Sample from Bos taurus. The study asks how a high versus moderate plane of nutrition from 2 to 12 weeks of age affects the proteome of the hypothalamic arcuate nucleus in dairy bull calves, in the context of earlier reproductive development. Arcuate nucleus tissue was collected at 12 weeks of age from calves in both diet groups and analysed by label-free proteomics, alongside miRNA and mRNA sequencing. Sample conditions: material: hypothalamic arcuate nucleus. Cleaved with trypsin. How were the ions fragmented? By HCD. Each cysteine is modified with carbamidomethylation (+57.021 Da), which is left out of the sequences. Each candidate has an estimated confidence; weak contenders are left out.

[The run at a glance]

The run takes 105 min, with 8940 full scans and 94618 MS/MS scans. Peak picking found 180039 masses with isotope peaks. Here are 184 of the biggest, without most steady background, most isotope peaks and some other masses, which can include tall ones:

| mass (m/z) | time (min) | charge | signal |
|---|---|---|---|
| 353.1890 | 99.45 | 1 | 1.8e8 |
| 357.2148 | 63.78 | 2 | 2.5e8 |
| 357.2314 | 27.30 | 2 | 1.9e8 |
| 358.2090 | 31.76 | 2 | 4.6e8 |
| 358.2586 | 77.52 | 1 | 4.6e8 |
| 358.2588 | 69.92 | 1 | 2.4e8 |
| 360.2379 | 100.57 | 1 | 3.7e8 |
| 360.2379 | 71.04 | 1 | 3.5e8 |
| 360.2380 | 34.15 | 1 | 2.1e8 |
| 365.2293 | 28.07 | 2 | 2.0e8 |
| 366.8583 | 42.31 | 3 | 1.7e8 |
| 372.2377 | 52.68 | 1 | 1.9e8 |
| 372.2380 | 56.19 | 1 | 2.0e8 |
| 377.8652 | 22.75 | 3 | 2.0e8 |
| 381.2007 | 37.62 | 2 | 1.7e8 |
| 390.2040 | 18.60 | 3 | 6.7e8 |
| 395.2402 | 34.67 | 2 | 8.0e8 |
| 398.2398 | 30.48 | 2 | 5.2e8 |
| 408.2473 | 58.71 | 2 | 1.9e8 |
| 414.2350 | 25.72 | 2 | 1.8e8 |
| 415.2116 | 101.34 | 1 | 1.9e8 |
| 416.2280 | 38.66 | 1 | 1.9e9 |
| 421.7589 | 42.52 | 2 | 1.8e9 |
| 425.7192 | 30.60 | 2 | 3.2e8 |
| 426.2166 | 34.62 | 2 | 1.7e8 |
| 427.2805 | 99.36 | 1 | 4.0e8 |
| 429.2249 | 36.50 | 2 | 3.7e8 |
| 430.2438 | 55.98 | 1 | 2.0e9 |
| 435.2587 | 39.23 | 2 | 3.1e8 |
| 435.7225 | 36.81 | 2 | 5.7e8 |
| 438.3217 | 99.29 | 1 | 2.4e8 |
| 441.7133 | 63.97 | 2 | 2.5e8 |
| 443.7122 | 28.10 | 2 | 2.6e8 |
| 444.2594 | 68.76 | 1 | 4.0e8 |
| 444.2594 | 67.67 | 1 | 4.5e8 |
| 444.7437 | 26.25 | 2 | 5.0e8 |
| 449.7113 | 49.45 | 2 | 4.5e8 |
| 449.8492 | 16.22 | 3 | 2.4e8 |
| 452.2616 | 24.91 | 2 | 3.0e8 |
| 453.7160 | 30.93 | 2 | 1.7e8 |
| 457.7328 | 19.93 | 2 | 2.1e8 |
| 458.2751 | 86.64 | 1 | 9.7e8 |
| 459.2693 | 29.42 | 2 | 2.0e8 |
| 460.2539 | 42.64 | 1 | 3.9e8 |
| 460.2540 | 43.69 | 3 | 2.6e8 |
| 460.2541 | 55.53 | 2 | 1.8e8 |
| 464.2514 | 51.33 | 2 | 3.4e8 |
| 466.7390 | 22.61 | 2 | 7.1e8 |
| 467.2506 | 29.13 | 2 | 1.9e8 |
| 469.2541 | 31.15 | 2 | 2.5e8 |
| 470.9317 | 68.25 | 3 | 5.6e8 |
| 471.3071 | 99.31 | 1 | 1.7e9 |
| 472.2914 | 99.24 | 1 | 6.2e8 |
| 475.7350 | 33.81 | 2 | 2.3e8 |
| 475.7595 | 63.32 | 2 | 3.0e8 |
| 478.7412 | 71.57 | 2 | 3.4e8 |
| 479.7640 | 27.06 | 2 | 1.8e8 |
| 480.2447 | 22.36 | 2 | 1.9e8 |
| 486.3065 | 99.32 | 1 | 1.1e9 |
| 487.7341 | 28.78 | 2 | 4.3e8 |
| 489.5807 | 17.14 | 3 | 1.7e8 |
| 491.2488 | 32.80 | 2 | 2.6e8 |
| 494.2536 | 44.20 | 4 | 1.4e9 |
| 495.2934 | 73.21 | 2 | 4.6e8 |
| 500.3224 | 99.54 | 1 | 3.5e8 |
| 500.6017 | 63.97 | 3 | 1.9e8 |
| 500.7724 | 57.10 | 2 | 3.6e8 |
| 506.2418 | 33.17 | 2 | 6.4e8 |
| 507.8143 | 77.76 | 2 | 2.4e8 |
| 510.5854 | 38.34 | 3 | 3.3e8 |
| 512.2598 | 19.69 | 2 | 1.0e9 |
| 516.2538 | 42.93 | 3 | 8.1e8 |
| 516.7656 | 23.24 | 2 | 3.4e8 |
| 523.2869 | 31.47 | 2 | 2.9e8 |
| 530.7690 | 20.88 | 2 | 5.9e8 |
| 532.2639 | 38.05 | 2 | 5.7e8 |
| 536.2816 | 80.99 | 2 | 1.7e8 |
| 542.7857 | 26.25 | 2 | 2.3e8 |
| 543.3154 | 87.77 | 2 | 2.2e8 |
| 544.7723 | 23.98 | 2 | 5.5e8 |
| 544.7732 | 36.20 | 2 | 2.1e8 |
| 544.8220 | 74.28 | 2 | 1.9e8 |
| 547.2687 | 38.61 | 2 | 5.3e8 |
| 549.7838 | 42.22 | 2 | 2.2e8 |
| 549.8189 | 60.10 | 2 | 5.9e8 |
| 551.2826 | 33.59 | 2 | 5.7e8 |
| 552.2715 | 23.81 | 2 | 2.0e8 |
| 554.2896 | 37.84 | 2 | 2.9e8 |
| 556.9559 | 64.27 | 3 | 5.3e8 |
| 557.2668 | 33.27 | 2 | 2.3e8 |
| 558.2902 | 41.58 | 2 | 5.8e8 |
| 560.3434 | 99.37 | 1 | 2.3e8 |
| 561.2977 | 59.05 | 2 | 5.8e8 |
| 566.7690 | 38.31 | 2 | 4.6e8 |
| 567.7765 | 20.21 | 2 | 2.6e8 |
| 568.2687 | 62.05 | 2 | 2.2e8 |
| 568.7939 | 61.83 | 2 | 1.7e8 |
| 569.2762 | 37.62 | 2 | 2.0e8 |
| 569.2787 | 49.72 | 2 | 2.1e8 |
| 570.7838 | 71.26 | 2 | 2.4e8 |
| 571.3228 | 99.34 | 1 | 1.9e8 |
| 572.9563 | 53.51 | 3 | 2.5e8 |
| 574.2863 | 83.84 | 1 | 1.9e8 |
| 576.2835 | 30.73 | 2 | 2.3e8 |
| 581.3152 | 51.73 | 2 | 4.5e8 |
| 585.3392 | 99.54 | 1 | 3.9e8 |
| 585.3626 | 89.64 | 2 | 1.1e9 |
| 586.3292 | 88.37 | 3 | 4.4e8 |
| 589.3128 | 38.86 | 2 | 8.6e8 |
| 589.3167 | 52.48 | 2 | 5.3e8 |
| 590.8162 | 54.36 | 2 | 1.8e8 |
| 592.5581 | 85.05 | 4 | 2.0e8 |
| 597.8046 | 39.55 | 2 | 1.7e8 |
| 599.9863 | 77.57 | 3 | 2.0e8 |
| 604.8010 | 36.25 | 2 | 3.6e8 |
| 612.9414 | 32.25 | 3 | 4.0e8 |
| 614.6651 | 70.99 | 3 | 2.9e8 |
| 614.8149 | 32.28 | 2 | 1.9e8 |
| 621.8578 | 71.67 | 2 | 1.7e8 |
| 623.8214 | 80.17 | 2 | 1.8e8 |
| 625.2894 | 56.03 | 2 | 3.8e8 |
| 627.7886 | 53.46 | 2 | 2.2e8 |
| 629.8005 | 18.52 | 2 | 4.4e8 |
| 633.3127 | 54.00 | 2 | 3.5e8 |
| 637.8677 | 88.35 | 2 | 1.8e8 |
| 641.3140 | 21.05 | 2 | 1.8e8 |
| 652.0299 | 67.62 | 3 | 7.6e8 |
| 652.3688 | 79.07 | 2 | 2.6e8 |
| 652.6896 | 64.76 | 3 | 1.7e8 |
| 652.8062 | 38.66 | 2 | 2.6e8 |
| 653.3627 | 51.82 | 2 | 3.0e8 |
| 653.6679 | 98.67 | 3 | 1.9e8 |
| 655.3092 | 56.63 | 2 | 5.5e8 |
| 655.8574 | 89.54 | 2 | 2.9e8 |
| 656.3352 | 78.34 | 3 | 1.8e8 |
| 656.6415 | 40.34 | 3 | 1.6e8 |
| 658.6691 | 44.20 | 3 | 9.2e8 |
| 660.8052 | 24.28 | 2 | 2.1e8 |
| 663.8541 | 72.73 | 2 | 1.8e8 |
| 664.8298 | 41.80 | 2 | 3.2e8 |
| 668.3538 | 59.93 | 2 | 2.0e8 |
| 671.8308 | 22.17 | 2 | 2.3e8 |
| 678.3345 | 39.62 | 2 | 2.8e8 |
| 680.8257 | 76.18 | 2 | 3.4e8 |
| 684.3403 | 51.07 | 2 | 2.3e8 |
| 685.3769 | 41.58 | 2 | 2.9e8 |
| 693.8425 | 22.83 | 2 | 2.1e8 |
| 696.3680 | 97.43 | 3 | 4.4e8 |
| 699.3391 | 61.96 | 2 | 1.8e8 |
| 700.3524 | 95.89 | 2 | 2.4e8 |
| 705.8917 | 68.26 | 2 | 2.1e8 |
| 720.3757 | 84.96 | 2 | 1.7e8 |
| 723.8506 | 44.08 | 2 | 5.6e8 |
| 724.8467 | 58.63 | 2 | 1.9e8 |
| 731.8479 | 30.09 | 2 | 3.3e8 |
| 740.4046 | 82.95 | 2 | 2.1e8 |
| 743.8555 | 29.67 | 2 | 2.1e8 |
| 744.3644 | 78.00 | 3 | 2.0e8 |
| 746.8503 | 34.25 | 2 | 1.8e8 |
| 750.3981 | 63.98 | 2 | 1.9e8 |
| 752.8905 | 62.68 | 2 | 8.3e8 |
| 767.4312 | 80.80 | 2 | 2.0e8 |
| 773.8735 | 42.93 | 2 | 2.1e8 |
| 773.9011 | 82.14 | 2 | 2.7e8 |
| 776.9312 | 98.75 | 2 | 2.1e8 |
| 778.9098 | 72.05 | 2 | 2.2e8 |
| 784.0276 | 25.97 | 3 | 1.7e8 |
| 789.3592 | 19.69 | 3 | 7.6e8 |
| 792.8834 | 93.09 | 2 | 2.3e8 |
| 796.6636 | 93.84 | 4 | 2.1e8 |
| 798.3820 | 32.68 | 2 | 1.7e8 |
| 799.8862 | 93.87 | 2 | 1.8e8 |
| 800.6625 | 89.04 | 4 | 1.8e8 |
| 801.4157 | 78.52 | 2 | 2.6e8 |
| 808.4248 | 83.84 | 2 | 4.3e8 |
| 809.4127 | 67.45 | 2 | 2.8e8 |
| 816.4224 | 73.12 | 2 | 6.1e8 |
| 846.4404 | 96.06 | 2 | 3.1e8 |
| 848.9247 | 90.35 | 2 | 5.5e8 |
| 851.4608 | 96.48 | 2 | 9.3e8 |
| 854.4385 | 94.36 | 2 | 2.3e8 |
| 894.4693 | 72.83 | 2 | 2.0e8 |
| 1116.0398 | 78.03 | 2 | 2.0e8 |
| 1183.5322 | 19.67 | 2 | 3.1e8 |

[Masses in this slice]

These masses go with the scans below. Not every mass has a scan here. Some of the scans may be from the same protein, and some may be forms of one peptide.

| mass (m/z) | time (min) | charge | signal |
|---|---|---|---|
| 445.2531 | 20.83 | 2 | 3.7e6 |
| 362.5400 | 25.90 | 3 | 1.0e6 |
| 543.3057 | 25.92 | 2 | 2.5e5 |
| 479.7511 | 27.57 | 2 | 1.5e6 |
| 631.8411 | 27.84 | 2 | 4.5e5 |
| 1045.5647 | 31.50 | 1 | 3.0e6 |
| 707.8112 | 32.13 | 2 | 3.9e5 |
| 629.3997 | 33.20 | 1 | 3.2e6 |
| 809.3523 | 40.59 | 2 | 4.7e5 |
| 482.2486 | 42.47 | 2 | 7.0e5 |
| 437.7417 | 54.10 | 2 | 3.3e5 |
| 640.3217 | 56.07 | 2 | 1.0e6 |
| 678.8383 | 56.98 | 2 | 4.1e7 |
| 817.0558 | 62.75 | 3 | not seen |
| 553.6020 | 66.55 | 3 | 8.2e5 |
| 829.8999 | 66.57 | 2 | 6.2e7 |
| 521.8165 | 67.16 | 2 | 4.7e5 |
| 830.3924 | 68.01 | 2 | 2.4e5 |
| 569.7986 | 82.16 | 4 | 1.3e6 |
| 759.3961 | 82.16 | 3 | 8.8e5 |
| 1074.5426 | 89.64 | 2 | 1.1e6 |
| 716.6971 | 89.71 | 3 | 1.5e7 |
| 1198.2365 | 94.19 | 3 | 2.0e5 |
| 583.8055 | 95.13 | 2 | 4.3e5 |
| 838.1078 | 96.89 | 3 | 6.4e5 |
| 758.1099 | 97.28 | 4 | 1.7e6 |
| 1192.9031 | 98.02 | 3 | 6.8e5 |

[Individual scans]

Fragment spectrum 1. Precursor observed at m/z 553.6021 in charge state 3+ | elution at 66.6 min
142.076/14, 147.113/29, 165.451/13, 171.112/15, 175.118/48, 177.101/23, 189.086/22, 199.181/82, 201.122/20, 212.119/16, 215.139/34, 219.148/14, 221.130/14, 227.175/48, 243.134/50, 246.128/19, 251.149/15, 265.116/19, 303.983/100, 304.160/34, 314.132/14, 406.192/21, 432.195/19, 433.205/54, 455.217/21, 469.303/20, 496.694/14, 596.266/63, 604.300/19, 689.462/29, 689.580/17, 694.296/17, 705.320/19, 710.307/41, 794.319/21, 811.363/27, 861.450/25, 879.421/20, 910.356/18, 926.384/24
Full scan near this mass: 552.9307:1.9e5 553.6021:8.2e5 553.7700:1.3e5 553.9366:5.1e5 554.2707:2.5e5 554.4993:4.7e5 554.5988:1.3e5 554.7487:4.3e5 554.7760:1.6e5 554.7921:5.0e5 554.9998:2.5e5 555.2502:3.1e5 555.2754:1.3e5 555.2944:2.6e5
Best candidate: LLLEYTDTNYEER
Conf.: near certain
Protein: Glutathione S-transferase Mu 1 (GSTM1, Q9N0V4)
Fragment annotation: 199.181 is a2 | 596.266 is y4 | 433.205 is y3 | 243.134 is internal-LE | 175.118 is y1 | 227.175 is b2 | 710.307 is y5 | 304.160 is y2 | 215.139 is internal-LE-CO | 811.363 is y6 | 926.384 is y7 | 794.319 is y6-NH3 | 469.303 is b4 | 265.116 is internal-YT

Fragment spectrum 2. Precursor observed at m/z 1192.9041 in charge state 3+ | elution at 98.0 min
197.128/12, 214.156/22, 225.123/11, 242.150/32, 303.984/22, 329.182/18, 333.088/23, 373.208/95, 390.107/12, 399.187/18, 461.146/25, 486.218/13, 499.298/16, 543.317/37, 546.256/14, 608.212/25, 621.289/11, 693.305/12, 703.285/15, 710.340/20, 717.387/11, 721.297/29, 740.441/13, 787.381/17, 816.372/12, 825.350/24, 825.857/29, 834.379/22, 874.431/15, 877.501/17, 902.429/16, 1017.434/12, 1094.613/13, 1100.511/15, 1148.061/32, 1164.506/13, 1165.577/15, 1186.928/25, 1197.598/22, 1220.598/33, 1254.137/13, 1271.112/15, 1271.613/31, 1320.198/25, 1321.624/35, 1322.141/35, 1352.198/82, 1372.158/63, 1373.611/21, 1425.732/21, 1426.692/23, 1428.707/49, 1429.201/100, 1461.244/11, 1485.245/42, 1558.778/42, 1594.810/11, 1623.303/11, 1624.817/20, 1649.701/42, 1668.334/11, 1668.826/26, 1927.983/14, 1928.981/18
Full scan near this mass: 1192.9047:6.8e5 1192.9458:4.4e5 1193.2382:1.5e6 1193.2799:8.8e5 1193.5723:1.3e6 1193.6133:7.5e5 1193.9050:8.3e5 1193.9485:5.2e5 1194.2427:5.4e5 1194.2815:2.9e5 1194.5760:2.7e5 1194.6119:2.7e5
Best candidate: CGDGAFLLTTTPRPVIVEPMEQFDDEDGLPEK
Conf.: very likely
Protein: Paraspeckle component 1 (PSPC1, Q1LZD9)
Fragment annotation: 1429.201 is y25^2 M+1 | 373.208 is y3 | 1372.158 is y24^2 | 1428.707 is y25^2 | 1558.778 is y27^2 | 1485.245 is y26^2 | 1649.701 is y14 | 543.317 is y5 | 1321.624 is y23^2 | 1220.598 is y21^2 | 1271.613 is b23-H2O^2 | 825.857 is y14^2 M+1 | 721.297 is b7 | 461.146 is b5 | 608.212 is b6 | 825.350 is y14^2 | 333.088 is b3 | 834.379 is b8 | 1928.981 is b18 M+1 | 787.381 is y7 | 1271.112 is y22^2 | 703.285 is b7-H2O | 1927.983 is b18 | 1164.506 is y10 | 1017.434 is y9 | 197.128 is internal-PV | 693.305 is a7 | 816.372 is b8-H2O | 390.107 is b4

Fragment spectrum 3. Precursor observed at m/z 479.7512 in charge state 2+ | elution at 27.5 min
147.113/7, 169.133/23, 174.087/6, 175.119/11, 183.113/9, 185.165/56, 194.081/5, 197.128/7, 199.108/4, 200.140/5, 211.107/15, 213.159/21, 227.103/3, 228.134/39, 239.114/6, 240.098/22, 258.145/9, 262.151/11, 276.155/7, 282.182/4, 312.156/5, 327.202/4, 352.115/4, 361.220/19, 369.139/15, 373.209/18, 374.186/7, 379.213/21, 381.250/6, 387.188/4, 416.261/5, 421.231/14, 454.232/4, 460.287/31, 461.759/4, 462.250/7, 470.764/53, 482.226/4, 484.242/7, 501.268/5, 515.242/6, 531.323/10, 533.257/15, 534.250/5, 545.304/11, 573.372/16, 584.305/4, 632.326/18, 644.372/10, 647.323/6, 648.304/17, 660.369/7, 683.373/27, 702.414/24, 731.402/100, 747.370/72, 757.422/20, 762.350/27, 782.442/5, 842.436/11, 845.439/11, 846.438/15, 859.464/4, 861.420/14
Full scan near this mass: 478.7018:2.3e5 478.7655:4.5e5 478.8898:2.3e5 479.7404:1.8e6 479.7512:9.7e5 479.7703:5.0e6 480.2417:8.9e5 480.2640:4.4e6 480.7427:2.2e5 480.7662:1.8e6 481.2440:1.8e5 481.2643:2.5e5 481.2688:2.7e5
Best candidate: NSPESIGVR
Conf.: toss-up
Protein: Proteasome adapter and scaffold protein ECM29 (ECPAS, A0A3Q1MHX1), if the peptide is right
Fragment annotation: 379.213 is y7^2 | 757.422 is y7 | 175.119 is y1 | 531.323 is y5 | 660.369 is y6 | 174.087 is a2
Likely also present: LVVM[Oxidation]QPEK (2+, m/z 480.27): 147.113 is y1 | 213.159 is b2 | 276.155 is y2 | 373.209 is y3 | 501.268 is y4 | 648.304 is y5 | 747.370 is y6 | 846.438 is y7

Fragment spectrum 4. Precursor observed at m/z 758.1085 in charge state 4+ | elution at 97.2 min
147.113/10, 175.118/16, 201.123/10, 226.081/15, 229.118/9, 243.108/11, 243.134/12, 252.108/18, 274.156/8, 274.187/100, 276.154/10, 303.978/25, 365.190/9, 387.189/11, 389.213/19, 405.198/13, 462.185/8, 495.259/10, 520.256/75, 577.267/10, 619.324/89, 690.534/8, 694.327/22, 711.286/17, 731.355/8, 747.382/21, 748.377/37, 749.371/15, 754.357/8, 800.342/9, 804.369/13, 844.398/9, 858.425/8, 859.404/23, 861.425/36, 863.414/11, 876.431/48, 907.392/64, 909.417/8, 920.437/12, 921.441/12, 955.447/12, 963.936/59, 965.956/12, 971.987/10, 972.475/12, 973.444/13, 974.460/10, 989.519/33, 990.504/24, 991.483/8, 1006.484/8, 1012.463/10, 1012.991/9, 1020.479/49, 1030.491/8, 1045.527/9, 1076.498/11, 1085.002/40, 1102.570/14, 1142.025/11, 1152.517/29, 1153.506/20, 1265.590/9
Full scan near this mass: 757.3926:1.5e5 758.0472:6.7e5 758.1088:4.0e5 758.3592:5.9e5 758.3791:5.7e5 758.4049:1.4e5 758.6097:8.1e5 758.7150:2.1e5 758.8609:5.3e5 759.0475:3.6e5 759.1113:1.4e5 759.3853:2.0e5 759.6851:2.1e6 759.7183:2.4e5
Best candidate: HNLCGETEEEMIRVDILENQVMDVR
Conf.: near certain
Protein: Glutathione S-transferase Mu 1 (GSTM1, Q9N0V4)
Fragment annotation: 274.187 is y2 | 619.324 is y5 | 520.256 is y4 | 907.392 is b15^2 | 963.936 is b16^2 | 1020.479 is b17^2 | 1085.002 is b18^2 | 861.425 is y7 | 747.382 is y6 | 389.213 is y3 | 252.108 is b2 | 711.286 is b6 | 175.118 is y1 | 973.444 is y8-NH3 | 804.369 is b20^3 | 243.134 is internal-LE | 243.108 is internal-NQ | 1076.498 is b18-NH3^2 | 1142.025 is b19^2 | 201.123 is internal-DI-CO | 971.987 is y16-NH3^2 | 365.190 is b3 | 800.342 is b13^2 | 229.118 is internal-DI | 844.398 is y7-NH3 | 462.185 is b8-H2O^2

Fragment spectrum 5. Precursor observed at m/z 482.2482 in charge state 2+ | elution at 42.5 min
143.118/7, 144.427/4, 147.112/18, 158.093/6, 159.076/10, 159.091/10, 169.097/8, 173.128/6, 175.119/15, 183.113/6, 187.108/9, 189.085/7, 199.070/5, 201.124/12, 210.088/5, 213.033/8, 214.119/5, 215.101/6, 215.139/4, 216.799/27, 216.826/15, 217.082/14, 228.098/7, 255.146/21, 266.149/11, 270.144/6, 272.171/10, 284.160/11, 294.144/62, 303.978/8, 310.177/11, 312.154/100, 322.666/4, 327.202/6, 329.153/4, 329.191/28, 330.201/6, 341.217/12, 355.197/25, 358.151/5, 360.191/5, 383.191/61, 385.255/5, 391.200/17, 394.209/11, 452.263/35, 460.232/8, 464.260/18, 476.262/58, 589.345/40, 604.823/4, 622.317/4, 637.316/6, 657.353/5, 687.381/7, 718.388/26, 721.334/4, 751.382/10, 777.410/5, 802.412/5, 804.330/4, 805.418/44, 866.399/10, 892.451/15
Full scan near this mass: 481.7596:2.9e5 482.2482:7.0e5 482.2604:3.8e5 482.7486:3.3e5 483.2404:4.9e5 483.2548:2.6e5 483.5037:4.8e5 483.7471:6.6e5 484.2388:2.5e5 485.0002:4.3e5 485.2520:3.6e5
Best candidate: ASSELFGPR
Conf.: near certain
Protein: a variant or close relative of Cullin-9 (CUL9, E1BM39)
Fragment annotation: 476.262 is y4 | 805.418 is y7 | 589.345 is y5 | 329.191 is y3 | 718.388 is y6 | 255.146 is y2-NH3 | 892.451 is y8 | 175.119 is y1 | 394.209 is y7-H2O^2 | 159.076 is b2 | 272.171 is y2 | 228.098 is b3-H2O | 158.093 is y1-NH3

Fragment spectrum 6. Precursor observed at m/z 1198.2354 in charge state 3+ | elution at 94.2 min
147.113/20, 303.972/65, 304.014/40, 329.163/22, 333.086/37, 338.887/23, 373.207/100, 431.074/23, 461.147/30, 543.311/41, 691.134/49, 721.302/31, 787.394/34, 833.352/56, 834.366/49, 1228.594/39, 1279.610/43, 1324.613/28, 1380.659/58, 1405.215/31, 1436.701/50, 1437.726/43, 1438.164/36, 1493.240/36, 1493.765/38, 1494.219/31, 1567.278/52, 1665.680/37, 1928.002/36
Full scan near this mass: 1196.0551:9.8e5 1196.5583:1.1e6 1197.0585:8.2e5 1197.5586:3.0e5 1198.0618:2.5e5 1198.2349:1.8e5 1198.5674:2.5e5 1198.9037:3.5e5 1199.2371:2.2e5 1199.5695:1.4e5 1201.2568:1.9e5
Compared with scan 2, this peptide measures about 15.99 Da heavier. The peaks in common include scan 2's b3, b5, b7, b8, b18, y3, y5 and y7. Moved by the same mass, divided by the ion's charge: that scan's y14 to 1665.680, y14^2 to 833.352, y21^2 to 1228.594, y25^2 to 1436.701, y26^2 to 1493.240.
Best candidate: CGDGAFLLTTTPRPVIVEPM[Oxidation]EQFDDEDGLPEK
Conf.: very likely
Protein: Paraspeckle component 1 (PSPC1, Q1LZD9)
Fragment annotation: 373.207 is y3 | 833.352 is y14^2 | 1436.701 is y25^2 | 834.366 is b8 | 1279.610 is b23-H2O^2 | 543.311 is y5 | 1228.594 is y21^2 | 333.086 is b3 | 1665.680 is y14 | 1493.240 is y26^2 | 1928.002 is b18 | 787.394 is y7 | 721.302 is b7 | 461.147 is b5 | 147.113 is y1

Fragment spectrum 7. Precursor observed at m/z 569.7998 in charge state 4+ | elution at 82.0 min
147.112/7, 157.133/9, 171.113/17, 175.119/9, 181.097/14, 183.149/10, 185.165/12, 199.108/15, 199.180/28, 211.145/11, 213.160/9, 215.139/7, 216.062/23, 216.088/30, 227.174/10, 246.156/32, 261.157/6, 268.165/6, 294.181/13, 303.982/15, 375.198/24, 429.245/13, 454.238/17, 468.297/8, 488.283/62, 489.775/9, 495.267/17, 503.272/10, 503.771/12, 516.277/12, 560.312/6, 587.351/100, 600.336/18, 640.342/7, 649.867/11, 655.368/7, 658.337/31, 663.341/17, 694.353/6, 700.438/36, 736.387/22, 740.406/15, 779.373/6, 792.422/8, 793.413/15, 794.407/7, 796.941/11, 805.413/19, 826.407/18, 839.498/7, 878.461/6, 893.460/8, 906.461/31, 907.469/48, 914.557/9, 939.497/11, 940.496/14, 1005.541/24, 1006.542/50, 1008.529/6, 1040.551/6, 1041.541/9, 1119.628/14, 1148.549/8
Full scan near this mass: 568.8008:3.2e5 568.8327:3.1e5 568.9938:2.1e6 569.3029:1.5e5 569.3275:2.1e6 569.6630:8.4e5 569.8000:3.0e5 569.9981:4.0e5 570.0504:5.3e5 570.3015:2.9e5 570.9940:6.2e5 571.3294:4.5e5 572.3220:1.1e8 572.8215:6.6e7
Best candidate: KLGTEEFPLINQTFYPNHK
Conf.: very likely
Protein: Synapsin-1 (SYN1, P17599)
Fragment annotation: 658.337 is b6 | 906.461 is y7 | 736.387 is b13^2 | 805.413 is b7 | 495.267 is y4 | 1148.549 is y9 | 147.112 is y1 | 640.342 is b6-H2O
Likely also present: LLAEHEVNVLVLEAR (3+, m/z 568.99): 175.119 is y1 | 227.174 is b2 | 246.156 is y2 | 375.198 is y3 | 488.283 is y4 | 587.351 is y5 | 700.438 is y6 | 792.422 is b7 | 1005.541 is b9

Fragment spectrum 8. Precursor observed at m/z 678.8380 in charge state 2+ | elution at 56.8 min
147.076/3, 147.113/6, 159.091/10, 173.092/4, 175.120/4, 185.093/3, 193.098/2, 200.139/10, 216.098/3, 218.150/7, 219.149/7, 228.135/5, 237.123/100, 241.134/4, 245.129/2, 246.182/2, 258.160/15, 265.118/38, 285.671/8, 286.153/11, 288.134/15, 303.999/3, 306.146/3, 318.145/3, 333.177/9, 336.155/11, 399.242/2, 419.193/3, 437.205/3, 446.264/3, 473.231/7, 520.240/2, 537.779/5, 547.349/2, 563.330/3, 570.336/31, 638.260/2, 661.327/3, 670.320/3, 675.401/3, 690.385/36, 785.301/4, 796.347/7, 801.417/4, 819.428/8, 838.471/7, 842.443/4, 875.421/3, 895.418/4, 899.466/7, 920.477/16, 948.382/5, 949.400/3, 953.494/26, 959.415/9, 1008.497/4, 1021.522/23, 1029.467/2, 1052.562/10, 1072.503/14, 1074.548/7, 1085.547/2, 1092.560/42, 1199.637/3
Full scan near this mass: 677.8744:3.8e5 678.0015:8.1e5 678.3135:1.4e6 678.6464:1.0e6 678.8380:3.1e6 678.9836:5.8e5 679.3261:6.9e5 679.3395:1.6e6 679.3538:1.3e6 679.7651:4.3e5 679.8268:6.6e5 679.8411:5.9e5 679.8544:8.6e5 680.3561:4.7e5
Best candidate: TYATTEPFIDAK
Conf.: near certain
Protein: Synapsin-1 (SYN1, P17599)
Fragment annotation: 237.123 is a2 | 1092.560 is y10 | 265.118 is b2 | 690.385 is y6 | 1021.522 is y9 | 920.477 is y8 | 336.155 is b3 | 200.139 is y2-H2O | 333.177 is y3 | 819.428 is y7 | 1074.548 is y10-H2O | 218.150 is y2 | 147.113 is y1 | 537.779 is y10-H2O^2 | 801.417 is y7-H2O | 173.092 is internal-AT | 318.145 is b3-H2O | 446.264 is y4 | 670.320 is prec-NH3^2 | 419.193 is b4-H2O | 437.205 is b4 | 245.129 is internal-PF | 520.240 is b5-H2O
Likely also present: GTFVDYQTTVVK (2+, m/z 679.35): 246.182 is y2 | 306.146 is b3 | 547.349 is y5 | 675.401 is y6 | 838.471 is y7 | 953.494 is y8 | 1052.562 is y9 | 1199.637 is y10

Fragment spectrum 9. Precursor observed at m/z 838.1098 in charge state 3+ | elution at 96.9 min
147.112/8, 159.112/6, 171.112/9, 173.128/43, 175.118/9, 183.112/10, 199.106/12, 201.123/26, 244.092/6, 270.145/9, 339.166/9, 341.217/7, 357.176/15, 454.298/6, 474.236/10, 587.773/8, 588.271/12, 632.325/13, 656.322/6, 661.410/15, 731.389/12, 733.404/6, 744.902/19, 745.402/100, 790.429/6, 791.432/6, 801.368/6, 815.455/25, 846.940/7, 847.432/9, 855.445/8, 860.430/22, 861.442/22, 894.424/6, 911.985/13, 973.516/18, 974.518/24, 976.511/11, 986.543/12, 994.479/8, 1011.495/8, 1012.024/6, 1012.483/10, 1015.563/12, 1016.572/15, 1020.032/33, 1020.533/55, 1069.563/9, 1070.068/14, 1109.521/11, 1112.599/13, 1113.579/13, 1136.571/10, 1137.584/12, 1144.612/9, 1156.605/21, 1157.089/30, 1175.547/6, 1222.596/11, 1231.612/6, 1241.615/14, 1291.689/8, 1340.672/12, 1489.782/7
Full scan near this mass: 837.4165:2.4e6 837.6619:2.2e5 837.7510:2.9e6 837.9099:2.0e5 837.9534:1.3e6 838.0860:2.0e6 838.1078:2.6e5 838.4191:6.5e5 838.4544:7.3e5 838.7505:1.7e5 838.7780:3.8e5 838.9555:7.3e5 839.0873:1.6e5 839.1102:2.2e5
Best candidate: VTSSVSELQQLVEGHQEPYLLR
Conf.: near certain
Protein: RUS family member 1 (RUSF1, G3N1G1)
Fragment annotation: 1020.533 is y17^2 M+1 | 173.128 is a2 | 1020.032 is y17^2 | 201.123 is b2 | 1156.605 is y20^2 | 661.410 is y5 | 357.176 is b4-H2O | 1241.615 is y10 | 1070.068 is y18^2 M+1 | 1112.599 is y9 | 911.985 is y15^2 | 1340.672 is y11 | 976.511 is y16^2 | 183.112 is b2-H2O | 175.118 is y1 | 270.145 is b3-H2O | 1069.563 is y18^2 | 855.445 is y14^2 | 846.940 is y14-NH3^2 | 341.217 is internal-QLV | 791.432 is y13^2
Likely also present: SIPTVNENLENYYLEVNELEK (3+, m/z 837.42): 147.112 is y1 | 632.325 is y5 | 731.389 is y6 | 860.430 is y7 | 973.516 is y8

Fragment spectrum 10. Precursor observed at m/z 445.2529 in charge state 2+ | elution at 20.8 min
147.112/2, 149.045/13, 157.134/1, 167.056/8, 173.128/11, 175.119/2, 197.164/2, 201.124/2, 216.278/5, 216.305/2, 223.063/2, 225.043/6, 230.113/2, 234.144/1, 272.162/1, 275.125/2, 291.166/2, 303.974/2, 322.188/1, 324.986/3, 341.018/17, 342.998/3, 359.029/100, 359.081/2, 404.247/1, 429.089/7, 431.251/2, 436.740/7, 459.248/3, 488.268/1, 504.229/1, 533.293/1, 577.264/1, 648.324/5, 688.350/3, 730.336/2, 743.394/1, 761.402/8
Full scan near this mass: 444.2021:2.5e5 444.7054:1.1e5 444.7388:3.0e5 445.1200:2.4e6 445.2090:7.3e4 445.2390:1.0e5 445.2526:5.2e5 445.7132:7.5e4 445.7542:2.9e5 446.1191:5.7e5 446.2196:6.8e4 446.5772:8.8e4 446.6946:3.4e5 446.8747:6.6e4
Best candidate: KLDELGSK
Conf.: very likely
Protein: Claudin-11 (CLDN11, Q3MHK4)
Fragment annotation: 761.402 is y7 | 436.740 is prec-NH3^2 | 648.324 is y6 | 291.166 is y3 | 147.112 is y1 | 404.247 is y4 | 234.144 is y2 | 533.293 is y5 | 743.394 is b7

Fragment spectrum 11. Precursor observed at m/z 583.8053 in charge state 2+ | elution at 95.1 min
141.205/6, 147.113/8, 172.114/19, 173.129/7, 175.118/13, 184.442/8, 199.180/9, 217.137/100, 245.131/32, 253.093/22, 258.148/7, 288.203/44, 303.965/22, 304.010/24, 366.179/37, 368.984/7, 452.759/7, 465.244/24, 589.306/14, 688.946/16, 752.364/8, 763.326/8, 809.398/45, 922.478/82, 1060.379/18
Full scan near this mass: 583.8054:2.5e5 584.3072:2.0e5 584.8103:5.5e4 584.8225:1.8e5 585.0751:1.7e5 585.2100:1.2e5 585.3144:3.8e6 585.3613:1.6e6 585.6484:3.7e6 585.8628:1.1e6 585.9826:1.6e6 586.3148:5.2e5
Best candidate: MILGYWDIR
Conf.: near certain
Protein: Glutathione S-transferase Mu 1 (GSTM1, Q9N0V4)
Fragment annotation: 217.137 is a2 | 922.478 is y7 | 809.398 is y6 | 288.203 is y2 | 245.131 is b2 | 589.306 is y4 | 175.118 is y1 | 752.364 is y5

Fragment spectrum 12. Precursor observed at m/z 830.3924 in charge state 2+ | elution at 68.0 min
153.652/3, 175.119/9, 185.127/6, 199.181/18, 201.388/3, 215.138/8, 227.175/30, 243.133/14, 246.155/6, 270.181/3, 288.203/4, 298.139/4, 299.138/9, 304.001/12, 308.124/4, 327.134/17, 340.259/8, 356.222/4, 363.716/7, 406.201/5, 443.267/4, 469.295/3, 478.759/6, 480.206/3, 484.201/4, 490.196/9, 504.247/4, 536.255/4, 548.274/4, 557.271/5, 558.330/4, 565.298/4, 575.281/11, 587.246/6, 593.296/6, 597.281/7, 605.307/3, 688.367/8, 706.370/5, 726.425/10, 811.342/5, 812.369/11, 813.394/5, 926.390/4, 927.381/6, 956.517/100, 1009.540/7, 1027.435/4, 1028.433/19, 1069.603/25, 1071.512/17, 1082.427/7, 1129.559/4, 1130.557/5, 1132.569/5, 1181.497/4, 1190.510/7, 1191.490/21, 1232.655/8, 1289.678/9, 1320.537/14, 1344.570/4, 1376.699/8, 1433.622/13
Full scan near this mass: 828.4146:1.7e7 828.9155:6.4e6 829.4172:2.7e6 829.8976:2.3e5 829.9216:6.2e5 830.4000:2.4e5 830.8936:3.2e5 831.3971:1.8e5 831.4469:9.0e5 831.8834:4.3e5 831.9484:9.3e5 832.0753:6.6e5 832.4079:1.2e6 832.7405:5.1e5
Against scan 1, the neutral mass is about 0.99 Da heavier. The peaks in common include scan 1's b2, b4 and y1. Shifted by that mass: that scan's y7 to 927.381.
Best candidate: LLLEYTDTN[Deamidated]YEER
Conf.: very likely
Protein: Glutathione S-transferase Mu 1 (GSTM1, Q9N0V4)
Fragment annotation: 227.175 is b2 | 1191.490 is y9 | 1028.433 is y8 | 199.181 is a2 | 1320.537 is y10 | 1433.622 is y11 | 175.119 is y1 | 340.259 is b3 | 927.381 is y7 | 587.246 is y9-H2O^2 | 406.201 is internal-LEY | 356.222 is internal-LLE | 469.295 is b4

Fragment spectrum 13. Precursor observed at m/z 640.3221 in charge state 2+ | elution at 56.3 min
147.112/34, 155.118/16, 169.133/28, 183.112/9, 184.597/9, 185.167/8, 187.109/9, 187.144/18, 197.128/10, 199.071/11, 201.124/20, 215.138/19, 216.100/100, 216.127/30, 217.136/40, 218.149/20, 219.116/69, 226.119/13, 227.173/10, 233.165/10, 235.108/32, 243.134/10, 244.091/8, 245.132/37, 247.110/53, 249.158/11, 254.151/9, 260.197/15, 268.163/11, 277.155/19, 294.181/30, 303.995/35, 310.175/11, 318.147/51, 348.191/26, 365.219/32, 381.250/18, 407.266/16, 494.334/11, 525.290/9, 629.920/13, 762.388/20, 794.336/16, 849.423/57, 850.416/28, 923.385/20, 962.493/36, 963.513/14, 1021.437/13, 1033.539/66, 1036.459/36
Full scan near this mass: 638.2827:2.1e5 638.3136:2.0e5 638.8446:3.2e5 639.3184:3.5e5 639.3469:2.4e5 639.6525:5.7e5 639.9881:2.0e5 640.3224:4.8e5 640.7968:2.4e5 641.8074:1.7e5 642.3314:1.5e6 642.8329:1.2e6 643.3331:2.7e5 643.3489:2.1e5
Best candidate: M[Oxidation]VAISCAGDVLK
Conf.: near certain
Protein: Proteasome adapter and scaffold protein ECM29 (ECPAS, A0A3Q1MHX1)
Fragment annotation: 219.116 is a2 | 1033.539 is y10 | 849.423 is y8 | 247.110 is b2 | 318.147 is b3 | 962.493 is y9 | 147.112 is y1 | 762.388 is y7 | 260.197 is y2 | 183.112 is b2-CH4SO | 254.151 is b3-CH4SO | 244.091 is internal-AGD

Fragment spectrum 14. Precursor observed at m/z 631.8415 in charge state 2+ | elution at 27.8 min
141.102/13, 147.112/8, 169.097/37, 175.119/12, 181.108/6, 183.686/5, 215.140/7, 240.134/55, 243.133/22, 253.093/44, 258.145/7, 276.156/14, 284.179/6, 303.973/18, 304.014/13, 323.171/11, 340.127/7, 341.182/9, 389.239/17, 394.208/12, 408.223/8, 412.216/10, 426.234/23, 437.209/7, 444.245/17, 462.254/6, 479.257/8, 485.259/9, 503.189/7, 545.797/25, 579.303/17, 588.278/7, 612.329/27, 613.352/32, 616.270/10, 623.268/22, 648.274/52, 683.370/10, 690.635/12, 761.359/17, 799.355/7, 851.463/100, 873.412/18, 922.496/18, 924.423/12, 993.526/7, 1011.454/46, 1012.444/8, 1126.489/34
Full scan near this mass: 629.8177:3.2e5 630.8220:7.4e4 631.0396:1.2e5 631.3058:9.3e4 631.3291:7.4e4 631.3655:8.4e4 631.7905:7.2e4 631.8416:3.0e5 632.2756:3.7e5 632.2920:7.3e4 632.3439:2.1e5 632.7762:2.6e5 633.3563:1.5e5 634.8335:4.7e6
Best candidate: TAPAAPAAAPPAEK
Conf.: near certain
Protein: Histone H1.2 (H1-2, P02253)
Fragment annotation: 851.463 is y9 | 240.134 is internal-APA | 612.329 is y6 | 545.797 is y12^2 | 426.234 is y9^2 | 922.496 is y10 | 444.245 is y4 | 276.156 is y2 | 394.208 is b5-H2O | 323.171 is b4-H2O | 412.216 is b5 | 683.370 is y7 | 341.182 is b4 | 408.223 is internal-PAAPA | 147.112 is y1 | 479.257 is internal-PAAPAA | 258.145 is y2-H2O | 993.526 is y11

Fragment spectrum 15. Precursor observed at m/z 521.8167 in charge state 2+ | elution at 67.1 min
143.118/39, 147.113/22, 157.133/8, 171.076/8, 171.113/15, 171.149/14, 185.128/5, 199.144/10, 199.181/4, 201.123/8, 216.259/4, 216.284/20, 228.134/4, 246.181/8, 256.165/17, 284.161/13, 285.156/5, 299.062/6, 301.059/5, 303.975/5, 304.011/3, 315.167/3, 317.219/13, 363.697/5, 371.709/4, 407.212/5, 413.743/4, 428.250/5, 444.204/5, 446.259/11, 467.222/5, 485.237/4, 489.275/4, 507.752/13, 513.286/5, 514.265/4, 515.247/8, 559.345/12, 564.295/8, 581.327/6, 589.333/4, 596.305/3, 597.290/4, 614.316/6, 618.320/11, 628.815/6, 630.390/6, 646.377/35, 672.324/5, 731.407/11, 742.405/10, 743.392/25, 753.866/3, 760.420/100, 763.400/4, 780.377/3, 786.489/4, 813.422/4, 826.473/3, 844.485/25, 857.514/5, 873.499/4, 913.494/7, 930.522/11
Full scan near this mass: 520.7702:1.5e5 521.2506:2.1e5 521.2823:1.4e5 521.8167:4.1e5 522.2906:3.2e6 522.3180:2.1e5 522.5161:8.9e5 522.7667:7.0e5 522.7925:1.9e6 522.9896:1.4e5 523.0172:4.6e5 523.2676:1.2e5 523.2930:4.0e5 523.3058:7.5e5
Best candidate: VVLLENLSR
Conf.: very likely
Protein: Cullin-9 (CUL9, E1BM39)
Fragment annotation: 844.485 is y7 | 171.149 is a2 | 618.320 is y5 | 731.407 is y6 | 199.144 is b2 | 413.743 is y7-H2O^2 | 489.275 is y4 | 826.473 is y7-H2O

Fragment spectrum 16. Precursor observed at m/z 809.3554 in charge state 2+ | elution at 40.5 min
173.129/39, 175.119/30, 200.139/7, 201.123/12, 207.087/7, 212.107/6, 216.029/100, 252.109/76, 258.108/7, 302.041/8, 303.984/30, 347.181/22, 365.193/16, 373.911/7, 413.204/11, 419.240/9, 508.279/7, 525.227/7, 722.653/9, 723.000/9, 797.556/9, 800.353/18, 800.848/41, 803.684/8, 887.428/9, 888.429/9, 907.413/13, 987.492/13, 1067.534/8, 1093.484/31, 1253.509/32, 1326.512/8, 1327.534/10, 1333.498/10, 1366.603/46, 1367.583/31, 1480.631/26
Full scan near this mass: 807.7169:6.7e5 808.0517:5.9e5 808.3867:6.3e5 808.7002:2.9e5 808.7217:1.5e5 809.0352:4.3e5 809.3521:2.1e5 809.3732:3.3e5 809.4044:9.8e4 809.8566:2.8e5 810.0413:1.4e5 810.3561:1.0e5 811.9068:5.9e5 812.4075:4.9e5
Against scan 4, the neutral mass is about 1411.71 Da lighter. Shared peaks include that scan's b2, b3 and y1.
Best candidate: HNLCGETEEEMIR
Conf.: near certain
Protein: Glutathione S-transferase Mu 1 (GSTM1, Q9N0V4)
Fragment annotation: 252.109 is b2 | 1366.603 is y11 | 800.848 is prec-NH3^2 | 1253.509 is y10 | 1093.484 is y9 | 175.119 is y1 | 1480.631 is y12 | 347.181 is b3-H2O | 800.353 is prec-H2O^2 | 365.193 is b3 | 907.413 is y7 | 419.240 is y3 | 525.227 is b4

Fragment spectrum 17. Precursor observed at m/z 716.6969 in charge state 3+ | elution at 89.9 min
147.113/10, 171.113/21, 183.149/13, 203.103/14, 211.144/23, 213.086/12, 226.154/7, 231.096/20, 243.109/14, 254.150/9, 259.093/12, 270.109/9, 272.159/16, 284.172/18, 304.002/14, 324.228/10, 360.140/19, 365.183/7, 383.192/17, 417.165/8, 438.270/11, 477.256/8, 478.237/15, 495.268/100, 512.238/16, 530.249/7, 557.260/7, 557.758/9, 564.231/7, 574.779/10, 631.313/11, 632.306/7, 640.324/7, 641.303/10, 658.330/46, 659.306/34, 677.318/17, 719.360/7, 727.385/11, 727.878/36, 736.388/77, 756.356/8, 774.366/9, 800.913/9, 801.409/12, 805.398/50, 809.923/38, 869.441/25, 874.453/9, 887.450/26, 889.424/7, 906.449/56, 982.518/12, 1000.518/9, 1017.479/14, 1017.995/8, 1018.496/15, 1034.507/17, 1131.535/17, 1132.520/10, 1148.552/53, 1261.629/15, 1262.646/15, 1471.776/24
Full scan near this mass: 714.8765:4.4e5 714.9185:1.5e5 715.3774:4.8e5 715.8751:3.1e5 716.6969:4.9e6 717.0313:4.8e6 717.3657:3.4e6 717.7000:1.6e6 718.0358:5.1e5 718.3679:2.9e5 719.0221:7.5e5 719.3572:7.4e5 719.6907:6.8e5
Compared with scan 7, the neutral mass is about 128.10 Da lighter. The peaks in common include that scan's y1, y4, y7 and y9. Moved by the same mass: scan 7's b6 to 530.249 (b5 here), b7 to 677.318 (b6 here).
Best candidate: LGTEEFPLINQTFYPNHK
Conf.: near certain
Protein: Synapsin-1 (SYN1, P17599)
Fragment annotation: 495.268 is y4 | 736.388 is y12^2 | 906.449 is y7 | 1148.552 is y9 | 805.398 is y6 | 658.330 is y5 | 809.923 is y13^2 | 727.878 is y12-NH3^2 | 659.306 is b6-H2O | 887.450 is b8 | 869.441 is b8-H2O | 1471.776 is y12 | 211.144 is internal-PL | 171.113 is b2 | 231.096 is internal-TE | 360.140 is internal-TEE | 284.172 is y2 | 677.318 is b6 | 1034.507 is y8 | 1131.535 is y9-NH3 | 383.192 is b4-H2O | 512.238 is b5-H2O | 272.159 is b3 | 1018.496 is y17^2 M+1 | 1261.629 is y10 | 478.237 is y4-NH3 | 243.109 is internal-NQ | 1017.479 is y8-NH3 | 203.103 is internal-TE-CO | 183.149 is internal-PL-CO | 982.518 is b9-H2O | 801.409 is y13-NH3^2 | 213.086 is internal-TE-H2O | 259.093 is internal-EE | 631.313 is y10^2 | 727.385 is y12-H2O^2 | 438.270 is internal-PLIN | 324.228 is internal-PLI | 147.113 is y1 | 641.303 is y5-NH3 | 574.779 is y9^2 | 254.150 is b3-H2O | 774.366 is b7 | 874.453 is y14^2 | 800.913 is y13-H2O^2 | 756.356 is b7-H2O | 1017.995 is y17^2 | 477.256 is y4-H2O | 417.165 is internal-GTEE | 530.249 is b5 | 889.424 is y7-NH3

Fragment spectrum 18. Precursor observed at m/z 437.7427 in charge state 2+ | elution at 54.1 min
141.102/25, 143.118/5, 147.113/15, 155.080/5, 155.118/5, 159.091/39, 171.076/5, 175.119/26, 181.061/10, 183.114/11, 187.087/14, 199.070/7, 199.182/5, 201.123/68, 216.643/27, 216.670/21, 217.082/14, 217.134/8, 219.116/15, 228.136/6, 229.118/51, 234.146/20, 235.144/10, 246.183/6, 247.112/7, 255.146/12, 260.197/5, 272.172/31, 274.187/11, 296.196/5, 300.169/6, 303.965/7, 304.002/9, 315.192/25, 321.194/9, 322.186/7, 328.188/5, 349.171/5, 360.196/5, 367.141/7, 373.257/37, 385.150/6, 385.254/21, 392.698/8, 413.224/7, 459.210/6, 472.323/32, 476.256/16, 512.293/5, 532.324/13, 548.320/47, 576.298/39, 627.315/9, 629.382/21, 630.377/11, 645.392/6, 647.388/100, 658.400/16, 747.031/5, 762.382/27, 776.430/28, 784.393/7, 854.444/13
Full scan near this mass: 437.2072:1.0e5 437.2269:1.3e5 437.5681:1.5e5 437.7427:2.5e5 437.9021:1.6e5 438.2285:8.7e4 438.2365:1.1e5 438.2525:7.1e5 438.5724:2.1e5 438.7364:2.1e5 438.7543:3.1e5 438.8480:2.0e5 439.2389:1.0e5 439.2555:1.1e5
Best candidate: ESWVVVR
Conf.: near certain
Protein: RUS family member 1 (RUSF1, G3N1G1)
Fragment annotation: 159.091 is imm W | 373.257 is y3 | 472.323 is y4 | 175.119 is y1 | 658.400 is y5 | 217.082 is b2 | 274.187 is y2 | 321.194 is y5-NH3^2 | 199.070 is b2-H2O | 385.150 is b3-H2O

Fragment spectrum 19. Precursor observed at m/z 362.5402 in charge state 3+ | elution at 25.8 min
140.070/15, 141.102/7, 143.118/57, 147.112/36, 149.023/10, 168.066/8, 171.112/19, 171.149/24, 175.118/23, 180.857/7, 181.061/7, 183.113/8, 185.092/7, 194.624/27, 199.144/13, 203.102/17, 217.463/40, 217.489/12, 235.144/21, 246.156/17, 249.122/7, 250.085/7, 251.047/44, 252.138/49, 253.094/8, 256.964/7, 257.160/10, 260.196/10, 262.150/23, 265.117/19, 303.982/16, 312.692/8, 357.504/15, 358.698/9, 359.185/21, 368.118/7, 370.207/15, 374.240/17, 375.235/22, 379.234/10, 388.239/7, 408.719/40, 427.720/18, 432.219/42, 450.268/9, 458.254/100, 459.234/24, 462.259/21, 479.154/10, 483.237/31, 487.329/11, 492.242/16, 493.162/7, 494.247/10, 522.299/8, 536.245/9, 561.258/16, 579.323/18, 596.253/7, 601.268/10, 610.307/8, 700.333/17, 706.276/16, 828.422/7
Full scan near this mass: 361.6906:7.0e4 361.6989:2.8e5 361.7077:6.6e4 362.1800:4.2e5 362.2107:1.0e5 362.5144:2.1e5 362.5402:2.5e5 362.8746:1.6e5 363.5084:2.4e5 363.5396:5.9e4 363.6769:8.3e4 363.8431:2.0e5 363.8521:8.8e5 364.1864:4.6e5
Best candidate: AVVVVDDRGR
Conf.: near certain
Protein: Paraspeckle component 1 (PSPC1, Q1LZD9)
Fragment annotation: 458.254 is y8^2 | 143.118 is a2 | 252.138 is y4^2 | 408.719 is y7^2 | 194.624 is y3^2 | 175.118 is y1 | 359.185 is y6^2 | 171.112 is b2 | 700.333 is y6-NH3 | 601.268 is y5-NH3 | 388.239 is y3

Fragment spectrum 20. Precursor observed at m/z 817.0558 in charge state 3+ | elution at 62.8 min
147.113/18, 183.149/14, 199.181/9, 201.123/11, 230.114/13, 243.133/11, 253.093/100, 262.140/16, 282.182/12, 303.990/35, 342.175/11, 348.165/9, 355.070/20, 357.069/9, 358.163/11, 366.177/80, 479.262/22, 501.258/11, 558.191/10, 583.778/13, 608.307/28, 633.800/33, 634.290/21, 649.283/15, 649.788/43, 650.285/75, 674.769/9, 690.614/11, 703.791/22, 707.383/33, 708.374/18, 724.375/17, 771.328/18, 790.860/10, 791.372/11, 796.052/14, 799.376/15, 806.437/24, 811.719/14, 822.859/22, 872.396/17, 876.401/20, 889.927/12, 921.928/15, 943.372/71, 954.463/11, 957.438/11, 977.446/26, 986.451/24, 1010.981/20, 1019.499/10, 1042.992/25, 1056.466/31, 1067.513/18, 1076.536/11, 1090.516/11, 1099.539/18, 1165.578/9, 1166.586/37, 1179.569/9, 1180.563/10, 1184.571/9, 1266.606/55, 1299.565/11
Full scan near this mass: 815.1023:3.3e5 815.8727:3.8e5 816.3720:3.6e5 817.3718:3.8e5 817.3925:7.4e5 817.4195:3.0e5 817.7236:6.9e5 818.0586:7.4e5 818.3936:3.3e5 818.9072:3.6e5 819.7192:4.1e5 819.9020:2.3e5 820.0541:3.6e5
Best candidate: DHIIQVVGSSM[Oxidation]PLIGDHQDEDK
Conf.: very likely
Protein: Synapsin-1 (SYN1, P17599)
Fragment annotation: 253.093 is b2 | 366.177 is b3 | 943.372 is y8 | 1266.606 is y11 | 633.800 is y11^2 | 1056.466 is y9 | 977.446 is y18-NH3^2 | 479.262 is b4 | 822.859 is y15^2 | 147.113 is y1 | 771.328 is y6 | 872.396 is y16^2 | 262.140 is y2 | 921.928 is y17^2 | 583.778 is b11-NH3^2 | 889.927 is y17-CH4SO^2 | 1090.516 is y20-NH3^2 | 790.860 is y15-CH4SO^2 | 348.165 is b3-H2O | 1165.578 is b11-H2O

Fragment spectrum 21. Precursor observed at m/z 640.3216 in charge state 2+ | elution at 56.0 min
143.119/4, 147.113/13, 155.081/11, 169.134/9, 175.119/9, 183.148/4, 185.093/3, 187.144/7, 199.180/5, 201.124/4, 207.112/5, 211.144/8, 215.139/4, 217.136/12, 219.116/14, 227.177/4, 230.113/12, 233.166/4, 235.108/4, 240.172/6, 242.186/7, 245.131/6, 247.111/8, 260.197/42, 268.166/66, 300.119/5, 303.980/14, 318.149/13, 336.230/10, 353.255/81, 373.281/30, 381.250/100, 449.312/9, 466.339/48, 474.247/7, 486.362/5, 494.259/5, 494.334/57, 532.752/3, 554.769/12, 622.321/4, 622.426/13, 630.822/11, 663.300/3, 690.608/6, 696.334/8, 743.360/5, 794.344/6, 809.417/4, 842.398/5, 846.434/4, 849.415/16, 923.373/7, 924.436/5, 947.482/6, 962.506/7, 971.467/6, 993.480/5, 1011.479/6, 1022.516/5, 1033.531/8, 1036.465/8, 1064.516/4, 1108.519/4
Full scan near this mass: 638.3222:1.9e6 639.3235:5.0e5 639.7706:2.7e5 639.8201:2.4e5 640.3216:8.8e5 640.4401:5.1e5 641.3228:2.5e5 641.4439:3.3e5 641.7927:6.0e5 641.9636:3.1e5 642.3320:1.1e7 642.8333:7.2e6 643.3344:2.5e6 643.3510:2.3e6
Same precursor as scan 13 and at about the same time. Recurring here: scan 13's b2, b3, y1, y2, y8, y9 and y10.
Best candidate: M[Oxidation]VAISCAGDVLK
Conf.: very likely
Protein: Proteasome adapter and scaffold protein ECM29 (ECPAS, A0A3Q1MHX1)
Fragment annotation: 260.197 is y2 | 849.415 is y8 | 219.116 is a2 | 318.149 is b3 | 147.113 is y1 | 1033.531 is y10 | 247.111 is b2 | 962.506 is y9 | 242.186 is y2-H2O

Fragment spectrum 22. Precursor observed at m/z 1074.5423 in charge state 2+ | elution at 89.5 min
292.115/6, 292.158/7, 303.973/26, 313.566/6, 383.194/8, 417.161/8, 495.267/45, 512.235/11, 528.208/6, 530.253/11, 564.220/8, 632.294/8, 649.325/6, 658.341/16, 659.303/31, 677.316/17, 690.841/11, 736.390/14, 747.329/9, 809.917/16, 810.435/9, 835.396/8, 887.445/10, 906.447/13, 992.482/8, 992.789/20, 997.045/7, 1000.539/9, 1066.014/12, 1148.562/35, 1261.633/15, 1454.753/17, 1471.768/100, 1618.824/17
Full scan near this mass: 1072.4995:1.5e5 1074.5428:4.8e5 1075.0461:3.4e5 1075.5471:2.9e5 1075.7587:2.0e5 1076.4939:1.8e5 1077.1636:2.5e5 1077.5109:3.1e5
Same neutral mass as scan 17, in a different charge state and at about the same time. The peaks in common include scan 17's y4, y5, y7, y9, y10, y12, y12^2 and y13^2.
Best candidate: LGTEEFPLINQTFYPNHK
Conf.: very likely
Protein: Synapsin-1 (SYN1, P17599)
Fragment annotation: 1471.768 is y12 | 495.267 is y4 | 1148.562 is y9 | 659.303 is b6-H2O | 1618.824 is y13 | 1454.753 is y12-NH3 | 677.316 is b6 | 809.917 is y13^2 | 658.341 is y5 | 1261.633 is y10 | 736.390 is y12^2 | 906.447 is y7 | 1066.014 is prec-NH3^2 | 512.235 is b5-H2O | 530.253 is b5 | 887.445 is b8 | 1000.539 is b9 | 992.482 is b17-H2O^2 | 417.161 is internal-GTEE | 383.194 is b4-H2O

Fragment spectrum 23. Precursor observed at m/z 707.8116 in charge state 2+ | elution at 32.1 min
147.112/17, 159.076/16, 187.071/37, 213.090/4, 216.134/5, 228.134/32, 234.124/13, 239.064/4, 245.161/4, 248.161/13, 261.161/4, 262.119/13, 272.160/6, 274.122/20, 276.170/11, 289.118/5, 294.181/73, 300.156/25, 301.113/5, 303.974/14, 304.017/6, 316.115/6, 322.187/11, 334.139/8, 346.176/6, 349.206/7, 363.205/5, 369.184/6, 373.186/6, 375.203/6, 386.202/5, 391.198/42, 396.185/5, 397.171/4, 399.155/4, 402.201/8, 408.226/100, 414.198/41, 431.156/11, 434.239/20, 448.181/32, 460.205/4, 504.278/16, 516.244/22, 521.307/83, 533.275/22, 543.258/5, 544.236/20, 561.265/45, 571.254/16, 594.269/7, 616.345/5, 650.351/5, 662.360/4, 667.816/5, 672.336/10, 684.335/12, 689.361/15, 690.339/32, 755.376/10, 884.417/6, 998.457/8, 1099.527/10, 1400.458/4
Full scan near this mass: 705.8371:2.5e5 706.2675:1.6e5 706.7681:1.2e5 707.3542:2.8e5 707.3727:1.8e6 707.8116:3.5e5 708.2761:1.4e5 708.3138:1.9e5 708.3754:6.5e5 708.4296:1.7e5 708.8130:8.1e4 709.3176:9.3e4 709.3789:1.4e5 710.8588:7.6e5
Best candidate: DAETNEAIYCTK
Conf.: near certain
Protein: Ral GTPase activating protein catalytic subunit alpha 1 (RALGAPA1, F1MRV0)
Fragment annotation: 187.071 is b2 | 147.112 is y1 | 159.076 is a2 | 571.254 is y4 | 248.161 is y2 | 684.335 is y5 | 755.376 is y6 | 998.457 is y8 | 316.115 is b3 | 369.184 is y6-H2O^2 | 884.417 is y7 | 399.155 is b4-H2O

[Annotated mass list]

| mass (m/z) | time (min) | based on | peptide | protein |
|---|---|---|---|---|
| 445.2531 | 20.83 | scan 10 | KLDELGSK | CLDN11 |
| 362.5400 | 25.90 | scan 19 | AVVVVDDRGR | PSPC1 |
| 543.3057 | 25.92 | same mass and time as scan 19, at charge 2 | AVVVVDDRGR | PSPC1 |
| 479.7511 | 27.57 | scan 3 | NSPESIGVR (uncertain) | ECPAS, if the peptide is right |
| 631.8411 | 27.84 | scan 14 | TAPAAPAAAPPAEK | H1-2 |
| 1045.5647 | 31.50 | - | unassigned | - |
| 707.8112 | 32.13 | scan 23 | DAETNEAIYCTK | RALGAPA1 |
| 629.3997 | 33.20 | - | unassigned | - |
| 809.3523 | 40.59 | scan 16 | HNLCGETEEEMIR | GSTM1 |
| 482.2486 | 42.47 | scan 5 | ASSELFGPR | a variant or close relative of CUL9 |
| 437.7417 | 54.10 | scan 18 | ESWVVVR | RUSF1 |
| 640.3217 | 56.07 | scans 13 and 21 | M[Oxidation]VAISCAGDVLK | ECPAS |
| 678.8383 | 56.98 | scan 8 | TYATTEPFIDAK | SYN1 |
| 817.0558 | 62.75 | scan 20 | DHIIQVVGSSM[Oxidation]PLIGDHQDEDK | SYN1 |
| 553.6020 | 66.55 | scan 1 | LLLEYTDTNYEER | GSTM1 |
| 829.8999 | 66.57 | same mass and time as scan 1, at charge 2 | LLLEYTDTNYEER | GSTM1 |
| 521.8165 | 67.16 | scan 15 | VVLLENLSR | CUL9 |
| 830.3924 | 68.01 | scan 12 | LLLEYTDTN[Deamidated]YEER | GSTM1 |
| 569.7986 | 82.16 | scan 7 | KLGTEEFPLINQTFYPNHK | SYN1 |
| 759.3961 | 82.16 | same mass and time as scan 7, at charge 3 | KLGTEEFPLINQTFYPNHK | SYN1 |
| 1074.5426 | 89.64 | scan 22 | LGTEEFPLINQTFYPNHK | SYN1 |
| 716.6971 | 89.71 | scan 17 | LGTEEFPLINQTFYPNHK | SYN1 |
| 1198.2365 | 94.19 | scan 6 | CGDGAFLLTTTPRPVIVEPM[Oxidation]EQFDDEDGLPEK | PSPC1 |
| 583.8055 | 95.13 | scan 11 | MILGYWDIR | GSTM1 |
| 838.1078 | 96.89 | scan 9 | VTSSVSELQQLVEGHQEPYLLR | RUSF1 |
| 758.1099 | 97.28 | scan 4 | HNLCGETEEEMIRVDILENQVMDVR | GSTM1 |
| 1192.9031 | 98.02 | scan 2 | CGDGAFLLTTTPRPVIVEPMEQFDDEDGLPEK | PSPC1 |

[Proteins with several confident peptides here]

- Scans 1, 4, 11, 12 and 16: 4 peptides of Glutathione S-transferase Mu 1 (GSTM1, Q9N0V4). These scans cover residues 3-11, 19-31 and 84-108 of its 218 residues.
- Scans 2, 6 and 19: 2 peptides of Paraspeckle component 1 (PSPC1, Q1LZD9). These scans cover residues 182-191 and 213-244 of its 520 residues.
- Scans 5 and 15: 2 peptides of Cullin-9 (CUL9, E1BM39) or of its close relatives.
- Scans 7, 8, 17, 20 and 22: 4 peptides of Synapsin-1 (SYN1, P17599). These scans cover residues 238-256, 300-311 and 382-403 of its 706 residues.
- Scans 9 and 18: 2 peptides of RUS family member 1 (RUSF1, G3N1G1). These scans cover residues 330-351 and 409-415 of its 462 residues.